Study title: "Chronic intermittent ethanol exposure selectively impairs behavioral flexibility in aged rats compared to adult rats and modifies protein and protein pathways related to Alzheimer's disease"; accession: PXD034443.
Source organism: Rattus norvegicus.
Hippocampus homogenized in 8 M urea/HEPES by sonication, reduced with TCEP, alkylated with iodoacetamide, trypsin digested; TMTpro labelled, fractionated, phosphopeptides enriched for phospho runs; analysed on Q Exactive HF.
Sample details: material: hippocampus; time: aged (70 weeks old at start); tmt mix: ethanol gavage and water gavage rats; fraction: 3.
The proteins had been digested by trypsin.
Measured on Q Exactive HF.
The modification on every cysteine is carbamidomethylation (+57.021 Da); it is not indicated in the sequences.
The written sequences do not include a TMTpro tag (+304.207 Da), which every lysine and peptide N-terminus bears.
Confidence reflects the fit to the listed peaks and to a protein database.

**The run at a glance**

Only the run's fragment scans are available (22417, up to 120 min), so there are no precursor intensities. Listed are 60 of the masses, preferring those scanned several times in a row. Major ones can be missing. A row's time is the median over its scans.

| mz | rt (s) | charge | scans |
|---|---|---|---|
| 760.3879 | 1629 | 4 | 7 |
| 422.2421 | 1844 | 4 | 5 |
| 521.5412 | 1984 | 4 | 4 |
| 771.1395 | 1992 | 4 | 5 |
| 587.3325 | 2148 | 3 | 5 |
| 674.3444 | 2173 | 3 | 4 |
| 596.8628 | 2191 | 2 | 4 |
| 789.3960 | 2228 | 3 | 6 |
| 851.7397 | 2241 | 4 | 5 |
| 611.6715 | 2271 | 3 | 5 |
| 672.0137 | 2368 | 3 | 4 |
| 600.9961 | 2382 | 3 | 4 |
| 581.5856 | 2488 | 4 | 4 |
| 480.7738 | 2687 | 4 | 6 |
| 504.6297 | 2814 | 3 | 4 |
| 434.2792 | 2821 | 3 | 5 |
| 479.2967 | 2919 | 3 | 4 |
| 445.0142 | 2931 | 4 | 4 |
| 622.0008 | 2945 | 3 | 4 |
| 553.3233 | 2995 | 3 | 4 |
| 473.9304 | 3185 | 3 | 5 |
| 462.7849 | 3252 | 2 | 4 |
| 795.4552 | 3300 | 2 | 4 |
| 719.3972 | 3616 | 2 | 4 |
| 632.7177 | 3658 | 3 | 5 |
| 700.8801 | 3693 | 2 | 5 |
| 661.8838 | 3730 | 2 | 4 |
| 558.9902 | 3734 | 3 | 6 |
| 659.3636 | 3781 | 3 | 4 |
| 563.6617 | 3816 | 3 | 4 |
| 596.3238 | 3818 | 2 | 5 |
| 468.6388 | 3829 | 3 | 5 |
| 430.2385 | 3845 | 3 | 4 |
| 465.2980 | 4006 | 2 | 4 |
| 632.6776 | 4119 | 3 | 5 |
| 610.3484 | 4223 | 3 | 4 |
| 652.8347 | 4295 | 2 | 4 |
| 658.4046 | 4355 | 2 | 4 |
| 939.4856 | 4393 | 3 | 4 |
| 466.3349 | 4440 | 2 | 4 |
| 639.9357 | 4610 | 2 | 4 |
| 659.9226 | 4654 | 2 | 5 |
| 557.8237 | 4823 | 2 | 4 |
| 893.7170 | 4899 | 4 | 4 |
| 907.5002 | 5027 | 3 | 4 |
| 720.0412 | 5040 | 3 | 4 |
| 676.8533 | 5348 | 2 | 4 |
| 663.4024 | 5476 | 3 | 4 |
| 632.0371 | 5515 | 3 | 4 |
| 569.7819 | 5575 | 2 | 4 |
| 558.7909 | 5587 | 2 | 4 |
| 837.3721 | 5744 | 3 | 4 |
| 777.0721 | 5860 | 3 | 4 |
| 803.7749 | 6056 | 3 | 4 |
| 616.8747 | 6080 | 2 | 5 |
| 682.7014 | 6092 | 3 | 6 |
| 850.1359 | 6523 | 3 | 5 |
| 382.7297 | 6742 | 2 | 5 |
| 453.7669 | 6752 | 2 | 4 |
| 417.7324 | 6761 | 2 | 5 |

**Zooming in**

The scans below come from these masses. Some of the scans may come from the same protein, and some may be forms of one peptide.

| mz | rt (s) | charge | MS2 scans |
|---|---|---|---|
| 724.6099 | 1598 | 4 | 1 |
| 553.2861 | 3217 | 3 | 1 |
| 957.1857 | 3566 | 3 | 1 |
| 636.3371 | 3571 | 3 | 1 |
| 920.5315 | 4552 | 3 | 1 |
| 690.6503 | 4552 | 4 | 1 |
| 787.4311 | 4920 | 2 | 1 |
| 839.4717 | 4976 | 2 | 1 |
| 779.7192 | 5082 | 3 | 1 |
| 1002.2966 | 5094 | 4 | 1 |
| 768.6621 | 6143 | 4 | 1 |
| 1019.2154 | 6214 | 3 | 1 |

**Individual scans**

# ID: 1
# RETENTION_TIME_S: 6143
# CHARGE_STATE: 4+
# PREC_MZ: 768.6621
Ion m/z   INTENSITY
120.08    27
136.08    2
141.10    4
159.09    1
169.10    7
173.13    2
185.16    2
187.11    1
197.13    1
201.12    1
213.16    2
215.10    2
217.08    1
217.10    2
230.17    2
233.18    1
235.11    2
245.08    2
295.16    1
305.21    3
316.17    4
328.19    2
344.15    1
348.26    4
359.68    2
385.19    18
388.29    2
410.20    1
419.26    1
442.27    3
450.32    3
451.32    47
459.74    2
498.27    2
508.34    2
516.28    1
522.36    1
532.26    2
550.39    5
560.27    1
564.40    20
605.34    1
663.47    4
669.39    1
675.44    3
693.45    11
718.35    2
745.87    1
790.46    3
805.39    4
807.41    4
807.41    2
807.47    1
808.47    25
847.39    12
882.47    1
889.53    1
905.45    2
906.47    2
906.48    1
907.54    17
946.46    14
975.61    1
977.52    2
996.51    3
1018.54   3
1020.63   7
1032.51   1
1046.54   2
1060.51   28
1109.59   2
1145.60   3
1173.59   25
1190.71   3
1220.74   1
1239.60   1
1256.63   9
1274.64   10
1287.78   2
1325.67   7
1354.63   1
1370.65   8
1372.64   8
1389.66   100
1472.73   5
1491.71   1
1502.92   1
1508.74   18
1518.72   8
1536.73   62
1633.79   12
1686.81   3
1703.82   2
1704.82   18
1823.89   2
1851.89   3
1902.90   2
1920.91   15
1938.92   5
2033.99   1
Best candidate: HM(ox)EEVNLTDFPAFSIIVDELK
Match probability: 0.99
From: RCG25289 (Epm2aip1, A6I3J2)
Fragment matches: 451.32 [y1] | 564.40 [y2] | 693.45 [y3] | 808.47 [y4] | 907.54 [y5] | 1020.63 [y6] | 1220.74 [y8] | 442.27 [b1] | 295.16 [b2^2+] | 718.35 [b3] | 359.68 [b3^2+] | 847.39 [b4] | 946.46 [b5] | 1060.51 [b6] | 1173.59 [b7] | 1274.64 [b8] | 1389.66 [b9] | 1536.73 [b10] | 1633.79 [b11] | 1704.82 [b12] | 1851.89 [b13] | 1938.92 [b14] | 675.44 [y3-H2O] | 790.46 [y4-H2O] | 889.53 [y5-H2O] | 882.47 [b5-CH4SO] | 996.51 [b6-CH4SO] | 1109.59 [b7-CH4SO] | 1256.63 [b8-H2O] | 1325.67 [b9-CH4SO] | 1372.64 [b9-NH3] | 1472.73 [b10-CH4SO] | 1518.72 [b10-H2O] | 1686.81 [b12-H2O] | 1920.91 [b14-H2O] | 2033.99 [b15-H2O] | 1032.51 [a6] | 1145.60 [a7] | 1508.74 [a10] | 1823.89 [a13] | 141.10 [internal-PA-CO] | 169.10 [internal-PA] | 173.13 [internal-SI-CO] | 185.16 [internal-IV-CO] | 187.11 [internal-VD-CO] | 201.12 [internal-SI] | 213.16 [internal-IV] | 215.10 [internal-VD] | 217.08 [internal-TD] | 217.10 [internal-FS-H2O] | 235.11 [internal-FS] | 245.08 [internal-DE] | 316.17 [internal-FPA] | 328.19 [internal-IVD] | 344.15 [internal-VDE] | 516.28 [internal-PAFSI] | 120.08 [imm(F)] | 305.21 [intact tag]

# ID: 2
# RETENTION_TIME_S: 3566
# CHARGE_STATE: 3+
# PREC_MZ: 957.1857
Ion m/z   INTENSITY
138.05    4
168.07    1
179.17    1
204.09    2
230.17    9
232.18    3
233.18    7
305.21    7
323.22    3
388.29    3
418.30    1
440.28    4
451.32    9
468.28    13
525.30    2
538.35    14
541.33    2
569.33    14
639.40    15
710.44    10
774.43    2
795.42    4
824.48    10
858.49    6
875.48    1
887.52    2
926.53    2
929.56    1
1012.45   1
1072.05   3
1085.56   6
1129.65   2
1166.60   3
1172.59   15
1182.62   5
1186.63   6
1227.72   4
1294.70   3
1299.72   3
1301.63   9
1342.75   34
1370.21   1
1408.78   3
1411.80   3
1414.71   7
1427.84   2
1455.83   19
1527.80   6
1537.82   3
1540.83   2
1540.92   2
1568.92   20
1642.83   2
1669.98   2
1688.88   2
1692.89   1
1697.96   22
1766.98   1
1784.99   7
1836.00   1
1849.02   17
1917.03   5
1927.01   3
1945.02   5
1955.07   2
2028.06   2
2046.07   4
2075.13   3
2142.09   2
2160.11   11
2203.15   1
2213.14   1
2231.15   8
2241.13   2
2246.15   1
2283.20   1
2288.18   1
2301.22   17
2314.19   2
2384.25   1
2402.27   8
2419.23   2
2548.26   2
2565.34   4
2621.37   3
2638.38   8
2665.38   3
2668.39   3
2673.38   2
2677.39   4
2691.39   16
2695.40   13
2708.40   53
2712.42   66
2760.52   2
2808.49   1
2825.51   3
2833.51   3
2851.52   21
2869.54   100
Best candidate: YTPEKDILESCTNATSK
Match probability: 0.99
From: Cationic amino acid transporter 2 (Slc7a2, B5D5N9)
Fragment matches: 451.32 [y1] | 538.35 [y2] | 639.40 [y3] | 710.44 [y4] | 824.48 [y5] | 1085.56 [y7] | 1172.59 [y8] | 1301.63 [y9] | 1414.71 [y10] | 1527.80 [y11] | 1642.83 [y12] | 2075.13 [y13] | 2301.22 [y15] | 2402.27 [y16] | 468.28 [b1] | 569.33 [b2] | 795.42 [b4] | 1227.72 [b5] | 1342.75 [b6] | 1455.83 [b7] | 1568.92 [b8] | 1697.96 [b9] | 1784.99 [b10] | 1945.02 [b11] | 2046.07 [b12] | 2160.11 [b13] | 2231.15 [b14] | 1166.60 [b15^2+] | 2419.23 [b16] | 2283.20 [y15-H2O] | 2384.25 [y16-H2O] | 1766.98 [b10-H2O] | 1927.01 [b11-H2O] | 2028.06 [b12-H2O] | 2142.09 [b13-H2O] | 1072.05 [b13-NH3^2+] | 2213.14 [b14-H2O] | 2314.19 [b15-H2O] | 440.28 [a1] | 541.33 [a2] | 1427.84 [a7] | 1540.92 [a8] | 1917.03 [a11] | 2203.15 [a14] | 2869.54 [precursor] | 774.43 [internal-PEKD] | 887.52 [internal-PEKDI] | 305.21 [intact tag]

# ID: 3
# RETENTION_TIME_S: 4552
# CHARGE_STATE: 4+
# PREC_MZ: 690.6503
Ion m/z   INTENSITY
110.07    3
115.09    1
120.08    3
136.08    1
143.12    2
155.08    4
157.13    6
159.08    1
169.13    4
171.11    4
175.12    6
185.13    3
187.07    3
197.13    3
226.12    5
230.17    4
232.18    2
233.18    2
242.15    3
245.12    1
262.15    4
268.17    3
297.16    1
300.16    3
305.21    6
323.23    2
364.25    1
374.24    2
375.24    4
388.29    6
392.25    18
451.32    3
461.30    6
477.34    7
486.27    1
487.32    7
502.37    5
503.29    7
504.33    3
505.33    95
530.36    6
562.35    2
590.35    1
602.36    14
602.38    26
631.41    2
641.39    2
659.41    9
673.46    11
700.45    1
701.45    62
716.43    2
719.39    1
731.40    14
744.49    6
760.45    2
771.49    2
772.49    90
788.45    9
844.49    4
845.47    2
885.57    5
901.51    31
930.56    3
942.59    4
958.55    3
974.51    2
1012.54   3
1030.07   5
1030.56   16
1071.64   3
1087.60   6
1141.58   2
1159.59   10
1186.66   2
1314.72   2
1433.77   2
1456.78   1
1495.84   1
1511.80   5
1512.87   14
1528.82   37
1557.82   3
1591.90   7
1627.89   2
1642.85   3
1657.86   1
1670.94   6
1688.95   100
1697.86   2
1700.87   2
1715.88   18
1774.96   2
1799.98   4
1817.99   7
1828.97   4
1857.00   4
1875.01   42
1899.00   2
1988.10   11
Best candidate: SLPVAIGEPKEEGLEVQISR
Match probability: 0.99
From: N-terminal EF-hand calcium-binding protein 2 (Necab2, F1LQY6)
Fragment matches: 175.12 [y1] | 262.15 [y2] | 375.24 [y3] | 503.29 [y4] | 602.36 [y5] | 731.40 [y6] | 844.49 [y7] | 901.51 [y8] | 1030.56 [y9] | 1159.59 [y10] | 1591.90 [y11] | 1688.95 [y12] | 1817.99 [y13] | 1875.01 [y14] | 1988.10 [y15] | 1030.07 [y16^2+] | 392.25 [b1] | 505.33 [b2] | 602.38 [b3] | 701.45 [b4] | 772.49 [b5] | 885.57 [b6] | 942.59 [b7] | 1071.64 [b8] | 958.55 [b13^2+] | 245.12 [y2-NH3] | 486.27 [y4-NH3] | 1012.54 [y9-H2O] | 1141.58 [y10-H2O] | 1670.94 [y12-H2O] | 1799.98 [y13-H2O] | 1857.00 [y14-H2O] | 487.32 [b2-H2O] | 364.25 [a1] | 477.34 [a2] | 673.46 [a4] | 744.49 [a5] | 143.12 [internal-VA-CO] | 157.13 [internal-AI-CO] | 159.08 [internal-GE-CO] | 169.13 [internal-PV-CO] | 171.11 [internal-VA] | 185.13 [internal-AI] | 187.07 [internal-GE] | 197.13 [internal-PV] | 242.15 [internal-QI] | 268.17 [internal-PVA] | 300.16 [internal-IGE] | 502.37 [internal-PK-CO] | 530.36 [internal-PK] | 562.35 [internal-KE] | 641.39 [internal-EPK-H2O] | 659.41 [internal-EPK] | 716.43 [internal-GEPK] | 788.45 [internal-EPKE] | 845.47 [internal-PKEEG] | 305.21 [intact tag]

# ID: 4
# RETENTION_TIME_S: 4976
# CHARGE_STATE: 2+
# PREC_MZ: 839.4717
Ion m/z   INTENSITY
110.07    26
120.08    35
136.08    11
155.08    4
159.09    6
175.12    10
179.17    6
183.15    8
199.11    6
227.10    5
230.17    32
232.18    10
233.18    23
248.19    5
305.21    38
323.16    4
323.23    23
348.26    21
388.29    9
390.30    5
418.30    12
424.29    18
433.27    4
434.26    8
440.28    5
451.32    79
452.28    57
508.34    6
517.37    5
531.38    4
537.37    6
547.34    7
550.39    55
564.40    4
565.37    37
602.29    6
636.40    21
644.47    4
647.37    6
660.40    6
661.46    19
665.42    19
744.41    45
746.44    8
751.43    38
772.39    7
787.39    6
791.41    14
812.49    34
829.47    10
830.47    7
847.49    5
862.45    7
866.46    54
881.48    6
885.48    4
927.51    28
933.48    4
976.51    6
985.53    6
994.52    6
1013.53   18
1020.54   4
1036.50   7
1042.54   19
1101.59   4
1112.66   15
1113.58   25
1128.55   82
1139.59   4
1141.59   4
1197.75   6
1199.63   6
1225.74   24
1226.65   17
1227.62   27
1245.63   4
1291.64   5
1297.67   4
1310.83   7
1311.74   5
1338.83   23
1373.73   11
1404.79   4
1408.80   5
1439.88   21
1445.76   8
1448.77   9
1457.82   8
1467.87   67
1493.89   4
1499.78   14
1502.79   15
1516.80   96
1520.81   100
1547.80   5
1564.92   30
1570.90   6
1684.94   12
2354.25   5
Best candidate: FLADDFDVK
Match probability: 0.99
From: Conserved oligomeric Golgi complex subunit 7 (Cog7, Q3T1G7)
Fragment matches: 451.32 [y1] | 550.39 [y2] | 665.42 [y3] | 812.49 [y4] | 927.51 [y5] | 1042.54 [y6] | 1113.58 [y7] | 1226.65 [y8] | 452.28 [b1] | 565.37 [b2] | 636.40 [b3] | 751.43 [b4] | 866.46 [b5] | 1013.53 [b6] | 1128.55 [b7] | 1227.62 [b8] | 424.29 [a1] | 537.37 [a2] | 985.53 [a6] | 1199.63 [a8] | 830.47 [precursor-H2O^2+] | 120.08 [imm(F)] | 305.21 [intact tag]

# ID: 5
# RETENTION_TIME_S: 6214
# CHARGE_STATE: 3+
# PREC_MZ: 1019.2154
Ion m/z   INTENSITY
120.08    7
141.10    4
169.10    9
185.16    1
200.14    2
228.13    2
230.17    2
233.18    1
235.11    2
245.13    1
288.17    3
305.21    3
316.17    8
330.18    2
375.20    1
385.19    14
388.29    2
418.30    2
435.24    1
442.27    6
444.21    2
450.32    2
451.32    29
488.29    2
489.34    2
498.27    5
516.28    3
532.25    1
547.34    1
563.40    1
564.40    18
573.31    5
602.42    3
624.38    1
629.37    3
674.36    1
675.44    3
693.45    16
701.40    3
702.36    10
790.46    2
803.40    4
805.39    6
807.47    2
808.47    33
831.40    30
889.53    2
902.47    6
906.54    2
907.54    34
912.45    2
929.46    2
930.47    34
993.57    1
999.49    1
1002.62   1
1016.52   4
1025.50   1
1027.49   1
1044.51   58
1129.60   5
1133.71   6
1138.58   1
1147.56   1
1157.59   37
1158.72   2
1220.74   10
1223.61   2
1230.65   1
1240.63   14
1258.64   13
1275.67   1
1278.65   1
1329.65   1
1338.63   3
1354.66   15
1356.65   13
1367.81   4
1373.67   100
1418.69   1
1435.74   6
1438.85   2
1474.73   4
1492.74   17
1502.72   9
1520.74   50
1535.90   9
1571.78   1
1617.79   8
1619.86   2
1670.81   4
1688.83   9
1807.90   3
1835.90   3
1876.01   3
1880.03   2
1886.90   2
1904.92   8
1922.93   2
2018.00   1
Against scan 1, the neutral mass is about 15.99 Da lighter. Shared peaks include scan 1's b1, y1, y2, y3, y4, y5 and y8. Shifted by that mass: that scan's b3 to 702.36, b4 to 831.40, b5 to 930.47, b6 to 1044.51, b7 to 1157.59.
Best candidate: HMEEVNLTDFPAFSIIVDELK
Match probability: 0.99
From: RCG25289 (Epm2aip1, A6I3J2)
Fragment matches: 451.32 [y1] | 564.40 [y2] | 693.45 [y3] | 808.47 [y4] | 907.54 [y5] | 1133.71 [y7] | 1220.74 [y8] | 1367.81 [y9] | 1438.85 [y10] | 1535.90 [y11] | 442.27 [b1] | 573.31 [b2] | 702.36 [b3] | 831.40 [b4] | 930.47 [b5] | 1044.51 [b6] | 1157.59 [b7] | 1258.64 [b8] | 1373.67 [b9] | 1520.74 [b10] | 1617.79 [b11] | 1688.83 [b12] | 1835.90 [b13] | 1922.93 [b14] | 675.44 [y3-H2O] | 790.46 [y4-H2O] | 889.53 [y5-H2O] | 1002.62 [y6-H2O] | 912.45 [b5-H2O] | 1027.49 [b6-NH3] | 1240.63 [b8-H2O] | 1356.65 [b9-NH3] | 1502.72 [b10-H2O] | 1670.81 [b12-H2O] | 1904.92 [b14-H2O] | 2018.00 [b15-H2O] | 674.36 [a3] | 803.40 [a4] | 902.47 [a5] | 1016.52 [a6] | 1129.60 [a7] | 1230.65 [a8] | 1492.74 [a10] | 1807.90 [a13] | 141.10 [internal-PA-CO] | 169.10 [internal-PA] | 200.14 [internal-NL-CO] | 228.13 [internal-NL] | 235.11 [internal-FS] | 245.13 [internal-FP] | 316.17 [internal-FPA] | 444.21 [internal-NLTD] | 516.28 [internal-PAFSI] | 629.37 [internal-PAFSII] | 120.08 [imm(F)] | 305.21 [intact tag]

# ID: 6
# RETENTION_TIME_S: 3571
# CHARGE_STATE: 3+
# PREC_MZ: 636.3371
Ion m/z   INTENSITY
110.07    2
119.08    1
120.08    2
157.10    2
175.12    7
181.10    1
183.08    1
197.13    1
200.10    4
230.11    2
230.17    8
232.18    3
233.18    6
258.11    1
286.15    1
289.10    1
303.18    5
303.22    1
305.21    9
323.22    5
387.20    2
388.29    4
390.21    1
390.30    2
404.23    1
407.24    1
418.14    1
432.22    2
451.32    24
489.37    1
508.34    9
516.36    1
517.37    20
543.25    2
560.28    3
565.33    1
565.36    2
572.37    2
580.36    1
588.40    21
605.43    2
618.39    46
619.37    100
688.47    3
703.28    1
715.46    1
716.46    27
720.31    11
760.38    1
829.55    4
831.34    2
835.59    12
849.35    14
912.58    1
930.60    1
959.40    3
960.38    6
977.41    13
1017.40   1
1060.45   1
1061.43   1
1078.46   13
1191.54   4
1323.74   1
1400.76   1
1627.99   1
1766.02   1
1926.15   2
Best candidate: LVAQLTQECQEQR
Match probability: 0.99
From: 1-phosphatidylinositol 4,5-bisphosphate phosphodiesterase beta-3 (Plcb3, Q99JE6)
Fragment matches: 175.12 [y1] | 303.18 [y2] | 432.22 [y3] | 560.28 [y4] | 720.31 [y5] | 849.35 [y6] | 977.41 [y7] | 1078.46 [y8] | 1191.54 [y9] | 517.37 [b2] | 588.40 [b3] | 716.46 [b4] | 829.55 [b5] | 930.60 [b6] | 286.15 [y2-NH3] | 543.25 [y4-NH3] | 703.28 [y5-NH3] | 831.34 [y6-H2O] | 959.40 [y7-H2O] | 960.38 [y7-NH3] | 1060.45 [y8-H2O] | 1061.43 [y8-NH3] | 912.58 [b6-H2O] | 390.30 [a1] | 489.37 [a2] | 688.47 [a4] | 418.14 [internal-QEC] | 305.21 [intact tag]

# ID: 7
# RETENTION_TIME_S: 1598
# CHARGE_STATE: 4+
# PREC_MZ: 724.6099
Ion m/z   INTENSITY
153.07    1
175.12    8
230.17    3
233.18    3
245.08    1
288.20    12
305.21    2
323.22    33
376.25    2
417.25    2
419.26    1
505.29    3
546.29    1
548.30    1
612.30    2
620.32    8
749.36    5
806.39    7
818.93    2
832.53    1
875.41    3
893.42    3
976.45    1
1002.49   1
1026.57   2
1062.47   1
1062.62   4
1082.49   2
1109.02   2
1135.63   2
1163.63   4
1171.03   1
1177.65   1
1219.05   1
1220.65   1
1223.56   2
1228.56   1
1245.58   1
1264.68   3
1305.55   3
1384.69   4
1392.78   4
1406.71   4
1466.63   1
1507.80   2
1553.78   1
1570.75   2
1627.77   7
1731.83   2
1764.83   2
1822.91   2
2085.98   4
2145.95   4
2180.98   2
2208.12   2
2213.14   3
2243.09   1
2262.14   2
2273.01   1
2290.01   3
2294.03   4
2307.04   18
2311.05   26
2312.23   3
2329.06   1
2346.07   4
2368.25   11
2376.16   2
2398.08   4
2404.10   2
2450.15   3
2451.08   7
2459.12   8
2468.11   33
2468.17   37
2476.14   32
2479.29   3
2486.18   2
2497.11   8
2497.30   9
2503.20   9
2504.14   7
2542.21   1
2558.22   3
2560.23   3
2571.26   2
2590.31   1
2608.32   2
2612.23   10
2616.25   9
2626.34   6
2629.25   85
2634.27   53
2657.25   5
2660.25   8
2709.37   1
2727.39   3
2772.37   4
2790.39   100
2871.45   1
Best candidate: not identified

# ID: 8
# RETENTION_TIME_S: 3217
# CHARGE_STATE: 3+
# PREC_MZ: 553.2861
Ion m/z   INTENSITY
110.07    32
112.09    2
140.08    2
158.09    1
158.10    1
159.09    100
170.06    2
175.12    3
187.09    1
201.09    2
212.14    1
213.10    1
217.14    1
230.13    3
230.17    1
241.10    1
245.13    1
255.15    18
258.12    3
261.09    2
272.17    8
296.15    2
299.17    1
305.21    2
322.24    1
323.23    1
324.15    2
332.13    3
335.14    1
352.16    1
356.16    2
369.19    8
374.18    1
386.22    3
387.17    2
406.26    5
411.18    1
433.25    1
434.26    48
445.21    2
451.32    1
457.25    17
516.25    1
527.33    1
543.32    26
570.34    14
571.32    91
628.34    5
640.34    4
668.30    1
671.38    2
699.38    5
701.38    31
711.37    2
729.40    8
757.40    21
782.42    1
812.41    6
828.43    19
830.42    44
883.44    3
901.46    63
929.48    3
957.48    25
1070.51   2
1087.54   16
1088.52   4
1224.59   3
Best candidate: EHWAEMLANPR
Match probability: 0.99
From: Synaptotagmin-3 (Syt3, P40748)
Fragment matches: 175.12 [y1] | 272.17 [y2] | 386.22 [y3] | 457.25 [y4] | 570.34 [y5] | 701.38 [y6] | 830.42 [y7] | 901.46 [y8] | 1087.54 [y9] | 1224.59 [y10] | 434.26 [b1] | 571.32 [b2] | 757.40 [b3] | 828.43 [b4] | 957.48 [b5] | 1088.52 [b6] | 158.09 [y1-NH3] | 255.15 [y2-NH3] | 369.19 [y3-NH3] | 812.41 [y7-H2O] | 883.44 [y8-H2O] | 1070.51 [b6-H2O] | 406.26 [a1] | 543.32 [a2] | 729.40 [a3] | 929.48 [a5] | 201.09 [internal-AE] | 217.14 [internal-ML-CO] | 230.13 [internal-WA-CO] | 245.13 [internal-ML] | 258.12 [internal-WA] | 261.09 [internal-EM] | 296.15 [internal-HW-CO] | 299.17 [internal-LAN] | 324.15 [internal-HW] | 332.13 [internal-AEM] | 356.16 [internal-EML-H2O] | 374.18 [internal-EML] | 387.17 [internal-WAE] | 445.21 [internal-AEML] | 110.07 [imm(H)] | 112.09 [imm(R-NH3)] | 159.09 [imm(W)] | 305.21 [intact tag]

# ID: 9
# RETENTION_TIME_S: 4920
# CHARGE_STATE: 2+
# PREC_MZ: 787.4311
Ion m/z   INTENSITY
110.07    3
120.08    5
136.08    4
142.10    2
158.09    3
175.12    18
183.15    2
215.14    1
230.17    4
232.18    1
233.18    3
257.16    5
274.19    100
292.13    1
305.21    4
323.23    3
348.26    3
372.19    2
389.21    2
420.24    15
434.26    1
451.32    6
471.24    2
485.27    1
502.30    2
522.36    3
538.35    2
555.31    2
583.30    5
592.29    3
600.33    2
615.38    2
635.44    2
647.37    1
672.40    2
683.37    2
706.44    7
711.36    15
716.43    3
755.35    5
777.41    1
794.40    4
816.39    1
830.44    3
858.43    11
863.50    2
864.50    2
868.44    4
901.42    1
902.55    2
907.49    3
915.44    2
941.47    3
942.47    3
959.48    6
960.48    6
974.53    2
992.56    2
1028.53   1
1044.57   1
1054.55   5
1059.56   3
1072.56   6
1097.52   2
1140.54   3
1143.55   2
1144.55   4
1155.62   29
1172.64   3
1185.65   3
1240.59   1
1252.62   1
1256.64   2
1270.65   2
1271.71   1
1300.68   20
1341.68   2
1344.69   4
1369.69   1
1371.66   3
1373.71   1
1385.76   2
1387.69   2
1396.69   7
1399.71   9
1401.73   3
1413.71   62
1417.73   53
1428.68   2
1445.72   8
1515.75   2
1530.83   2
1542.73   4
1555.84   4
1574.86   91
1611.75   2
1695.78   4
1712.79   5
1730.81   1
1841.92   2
Best candidate: DYQFTILDVR
Match probability: 0.99
From: Holocytochrome c-type synthase (Hccs, D3ZL85)
Fragment matches: 175.12 [y1] | 274.19 [y2] | 389.21 [y3] | 502.30 [y4] | 615.38 [y5] | 716.43 [y6] | 863.50 [y7] | 420.24 [b1] | 583.30 [b2] | 711.36 [b3] | 858.43 [b4] | 959.48 [b5] | 1072.56 [b6] | 1185.65 [b7] | 1300.68 [b8] | 158.09 [y1-NH3] | 257.16 [y2-NH3] | 372.19 [y3-NH3] | 485.27 [y4-NH3] | 974.53 [y8-NH3] | 941.47 [b5-H2O] | 1054.55 [b6-H2O] | 555.31 [a2] | 683.37 [a3] | 830.44 [a4] | 1044.57 [a6] | 120.08 [imm(F)] | 136.08 [imm(Y)] | 305.21 [intact tag] | 942.47 [b5-H2O 13C] | 960.48 [b5 13C]

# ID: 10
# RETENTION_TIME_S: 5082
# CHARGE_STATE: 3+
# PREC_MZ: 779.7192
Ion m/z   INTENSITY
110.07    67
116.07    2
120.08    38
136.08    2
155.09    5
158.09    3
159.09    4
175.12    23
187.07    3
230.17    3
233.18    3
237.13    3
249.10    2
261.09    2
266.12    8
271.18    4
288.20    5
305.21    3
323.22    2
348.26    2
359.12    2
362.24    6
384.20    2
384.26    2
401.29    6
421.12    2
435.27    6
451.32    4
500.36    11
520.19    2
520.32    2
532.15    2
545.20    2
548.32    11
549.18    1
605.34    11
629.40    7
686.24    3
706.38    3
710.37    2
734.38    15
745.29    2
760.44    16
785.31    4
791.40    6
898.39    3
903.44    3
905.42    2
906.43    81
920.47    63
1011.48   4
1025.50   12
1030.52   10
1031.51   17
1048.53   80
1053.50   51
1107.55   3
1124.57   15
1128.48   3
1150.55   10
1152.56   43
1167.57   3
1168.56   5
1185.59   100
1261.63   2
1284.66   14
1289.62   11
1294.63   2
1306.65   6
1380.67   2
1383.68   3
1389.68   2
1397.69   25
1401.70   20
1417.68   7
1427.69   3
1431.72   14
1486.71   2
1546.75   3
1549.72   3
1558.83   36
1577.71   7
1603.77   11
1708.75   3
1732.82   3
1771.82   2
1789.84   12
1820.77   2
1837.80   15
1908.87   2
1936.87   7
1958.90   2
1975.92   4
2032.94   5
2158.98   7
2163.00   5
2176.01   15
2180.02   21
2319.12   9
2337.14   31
Best candidate: GWGEGDFVHQCMEVLLR
Match probability: 0.99
From: RCG25289 (Epm2aip1, A6I3J2)
Fragment matches: 175.12 [y1] | 288.20 [y2] | 401.29 [y3] | 500.36 [y4] | 629.40 [y5] | 760.44 [y6] | 920.47 [y7] | 1048.53 [y8] | 1185.59 [y9] | 1284.66 [y10] | 1431.72 [y11] | 1546.75 [y12] | 1603.77 [y13] | 1732.82 [y14] | 1789.84 [y15] | 1975.92 [y16] | 362.24 [b1] | 548.32 [b2] | 605.34 [b3] | 734.38 [b4] | 791.40 [b5] | 906.43 [b6] | 1053.50 [b7] | 1152.56 [b8] | 1289.62 [b9] | 1417.68 [b10] | 1577.71 [b11] | 1708.75 [b12] | 1837.80 [b13] | 1936.87 [b14] | 158.09 [y1-NH3] | 271.18 [y2-NH3] | 384.26 [y3-NH3] | 903.44 [y7-NH3] | 1030.52 [y8-H2O] | 1031.51 [y8-NH3] | 1167.57 [y9-H2O] | 1168.56 [y9-NH3] | 1771.82 [y15-H2O] | 1958.90 [y16-NH3] | 1820.77 [b13-NH3] | 2032.94 [b15-NH3] | 520.32 [a2] | 706.38 [a4] | 1025.50 [a7] | 1124.57 [a8] | 1261.63 [a9] | 1389.68 [a10] | 1549.72 [a11] | 1908.87 [a14] | 2337.14 [precursor] | 187.07 [internal-GE] | 237.13 [internal-VH] | 261.09 [internal-ME] | 266.12 [internal-HQ] | 359.12 [internal-GEGD] | 384.20 [internal-FVH] | 421.12 [internal-CME] | 520.19 [internal-CMEV] | 549.18 [internal-QCME] | 110.07 [imm(H)] | 120.08 [imm(F)] | 159.09 [imm(W)] | 305.21 [intact tag]

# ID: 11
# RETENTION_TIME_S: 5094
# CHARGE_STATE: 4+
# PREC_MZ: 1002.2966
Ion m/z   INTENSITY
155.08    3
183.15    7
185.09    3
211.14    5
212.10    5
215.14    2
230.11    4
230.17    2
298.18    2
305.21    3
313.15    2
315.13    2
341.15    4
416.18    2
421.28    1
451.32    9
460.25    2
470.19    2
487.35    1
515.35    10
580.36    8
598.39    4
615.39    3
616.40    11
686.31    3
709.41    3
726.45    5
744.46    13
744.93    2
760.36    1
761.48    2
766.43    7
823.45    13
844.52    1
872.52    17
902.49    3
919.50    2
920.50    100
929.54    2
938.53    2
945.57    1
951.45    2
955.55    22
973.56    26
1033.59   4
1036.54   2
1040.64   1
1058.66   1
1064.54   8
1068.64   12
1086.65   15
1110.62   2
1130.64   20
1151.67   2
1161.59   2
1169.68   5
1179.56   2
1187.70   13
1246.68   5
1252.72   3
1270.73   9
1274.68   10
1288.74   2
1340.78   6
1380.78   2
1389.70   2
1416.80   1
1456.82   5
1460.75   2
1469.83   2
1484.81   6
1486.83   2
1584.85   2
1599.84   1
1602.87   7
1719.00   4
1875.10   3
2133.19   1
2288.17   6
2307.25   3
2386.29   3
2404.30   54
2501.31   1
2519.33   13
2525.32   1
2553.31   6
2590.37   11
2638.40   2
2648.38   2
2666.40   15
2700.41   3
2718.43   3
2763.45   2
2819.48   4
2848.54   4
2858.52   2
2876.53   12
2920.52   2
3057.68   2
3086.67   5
Best candidate: PLTQQTLTTQADPSSEERPPALPLPLPGGEEK
Match probability: 0.98
From: Synaptotagmin-3 (Syt3, P40748)
Fragment matches: 451.32 [y1] | 580.36 [y2] | 709.41 [y3] | 766.43 [y4] | 823.45 [y5] | 920.50 [y6] | 1033.59 [y7] | 1130.64 [y8] | 1340.78 [y10] | 1719.00 [y14] | 1875.10 [y15] | 2133.19 [y17] | 1110.62 [y18^2+] | 2307.25 [y19] | 2404.30 [y20] | 2519.33 [y21] | 2590.37 [y22] | 2718.43 [y23] | 2819.48 [y24] | 2920.52 [y25] | 515.35 [b2] | 616.40 [b3] | 744.46 [b4] | 872.52 [b5] | 973.56 [b6] | 1086.65 [b7] | 1187.70 [b8] | 1288.74 [b9] | 1416.80 [b10] | 1602.87 [b12] | 2288.17 [b18] | 2553.31 [b21] | 2666.40 [b22] | 2763.45 [b23] | 2876.53 [b24] | 3086.67 [b26] | 902.49 [y6-H2O] | 929.54 [y15-NH3^2+] | 2386.29 [y20-H2O] | 2501.31 [y21-H2O] | 2700.41 [y23-H2O] | 598.39 [b3-H2O] | 726.45 [b4-H2O] | 955.55 [b6-H2O] | 1068.64 [b7-H2O] | 1169.68 [b8-H2O] | 1270.73 [b9-H2O] | 1469.83 [b11-H2O] | 1584.85 [b12-H2O] | 2648.38 [b22-H2O] | 2858.52 [b24-H2O] | 487.35 [a2] | 844.52 [a5] | 945.57 [a6] | 1058.66 [a7] | 2525.32 [a21] | 2638.40 [a22] | 2848.54 [a24] | 155.08 [internal-PG] | 183.15 [internal-LP-CO] | 185.09 [internal-PS] | 211.14 [internal-LP] | 212.10 [internal-PGG] | 215.14 [internal-LT] | 230.11 [internal-TQ] | 315.13 [internal-QAD] | 341.15 [internal-PGGE] | 416.18 [internal-TQAD] | 421.28 [internal-LPLP] | 470.19 [internal-PGGEE] | 686.31 [internal-PSSEER] | 305.21 [intact tag]

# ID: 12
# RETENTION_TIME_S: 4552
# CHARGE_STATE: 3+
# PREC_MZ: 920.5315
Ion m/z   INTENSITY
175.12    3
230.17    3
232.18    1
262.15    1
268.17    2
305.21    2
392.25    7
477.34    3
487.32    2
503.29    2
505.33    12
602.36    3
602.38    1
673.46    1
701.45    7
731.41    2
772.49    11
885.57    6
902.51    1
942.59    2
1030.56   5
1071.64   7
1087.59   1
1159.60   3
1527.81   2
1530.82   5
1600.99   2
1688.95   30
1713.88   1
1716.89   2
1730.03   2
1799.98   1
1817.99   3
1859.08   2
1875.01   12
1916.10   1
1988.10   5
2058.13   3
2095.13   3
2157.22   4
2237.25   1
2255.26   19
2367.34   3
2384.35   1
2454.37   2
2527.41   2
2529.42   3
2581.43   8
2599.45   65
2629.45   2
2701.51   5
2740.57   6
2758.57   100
The same neutral mass as scan 3, in a different charge state and at about the same time. The peaks in common include that scan's y5, y6, y9, y10, y12, y13, y14 and y15.
Best candidate: SLPVAIGEPKEEGLEVQISR
Match probability: 0.99
From: N-terminal EF-hand calcium-binding protein 2 (Necab2, F1LQY6)
Fragment matches: 175.12 [y1] | 262.15 [y2] | 503.29 [y4] | 602.36 [y5] | 731.41 [y6] | 1030.56 [y9] | 1159.60 [y10] | 1688.95 [y12] | 1817.99 [y13] | 1875.01 [y14] | 1988.10 [y15] | 2255.26 [y18] | 392.25 [b1] | 505.33 [b2] | 602.38 [b3] | 701.45 [b4] | 772.49 [b5] | 885.57 [b6] | 942.59 [b7] | 1071.64 [b8] | 1600.99 [b10] | 1730.03 [b11] | 1859.08 [b12] | 1916.10 [b13] | 1799.98 [y13-H2O] | 2237.25 [y18-H2O] | 487.32 [b2-H2O] | 2367.34 [b17-H2O] | 477.34 [a2] | 673.46 [a4] | 268.17 [internal-PVA] | 305.21 [intact tag]

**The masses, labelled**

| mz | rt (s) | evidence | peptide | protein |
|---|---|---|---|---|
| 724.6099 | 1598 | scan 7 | unlabelled | - |
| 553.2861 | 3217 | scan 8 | EHWAEMLANPR | Syt3 |
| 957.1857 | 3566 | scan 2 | YTPEKDILESCTNATSK | Slc7a2 |
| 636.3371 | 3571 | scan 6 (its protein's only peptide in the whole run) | LVAQLTQECQEQR | Plcb3 (rests on one peptide) |
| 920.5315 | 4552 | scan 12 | SLPVAIGEPKEEGLEVQISR | Necab2 |
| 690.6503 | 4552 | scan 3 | SLPVAIGEPKEEGLEVQISR | Necab2 |
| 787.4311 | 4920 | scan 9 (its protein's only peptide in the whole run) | DYQFTILDVR | Hccs (rests on one peptide) |
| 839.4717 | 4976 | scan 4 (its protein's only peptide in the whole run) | FLADDFDVK | Cog7 (rests on one peptide) |
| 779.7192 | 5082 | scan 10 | GWGEGDFVHQCMEVLLR | Epm2aip1 |
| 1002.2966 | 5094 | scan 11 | PLTQQTLTTQADPSSEERPPALPLPLPGGEEK | Syt3 |
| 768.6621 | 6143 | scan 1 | HM(ox)EEVNLTDFPAFSIIVDELK | Epm2aip1 |
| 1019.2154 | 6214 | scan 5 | HMEEVNLTDFPAFSIIVDELK | Epm2aip1 |

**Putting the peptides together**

- Scans 1, 5 and 10: 2 peptides of RCG25289 (Epm2aip1, A6I3J2). These scans cover residues 115-131 and 426-446 of its 640 residues.
- Scans 8 and 11: 2 peptides of Synaptotagmin-3 (Syt3, P40748). These scans cover residues 234-265 and 546-556 of its 588 residues.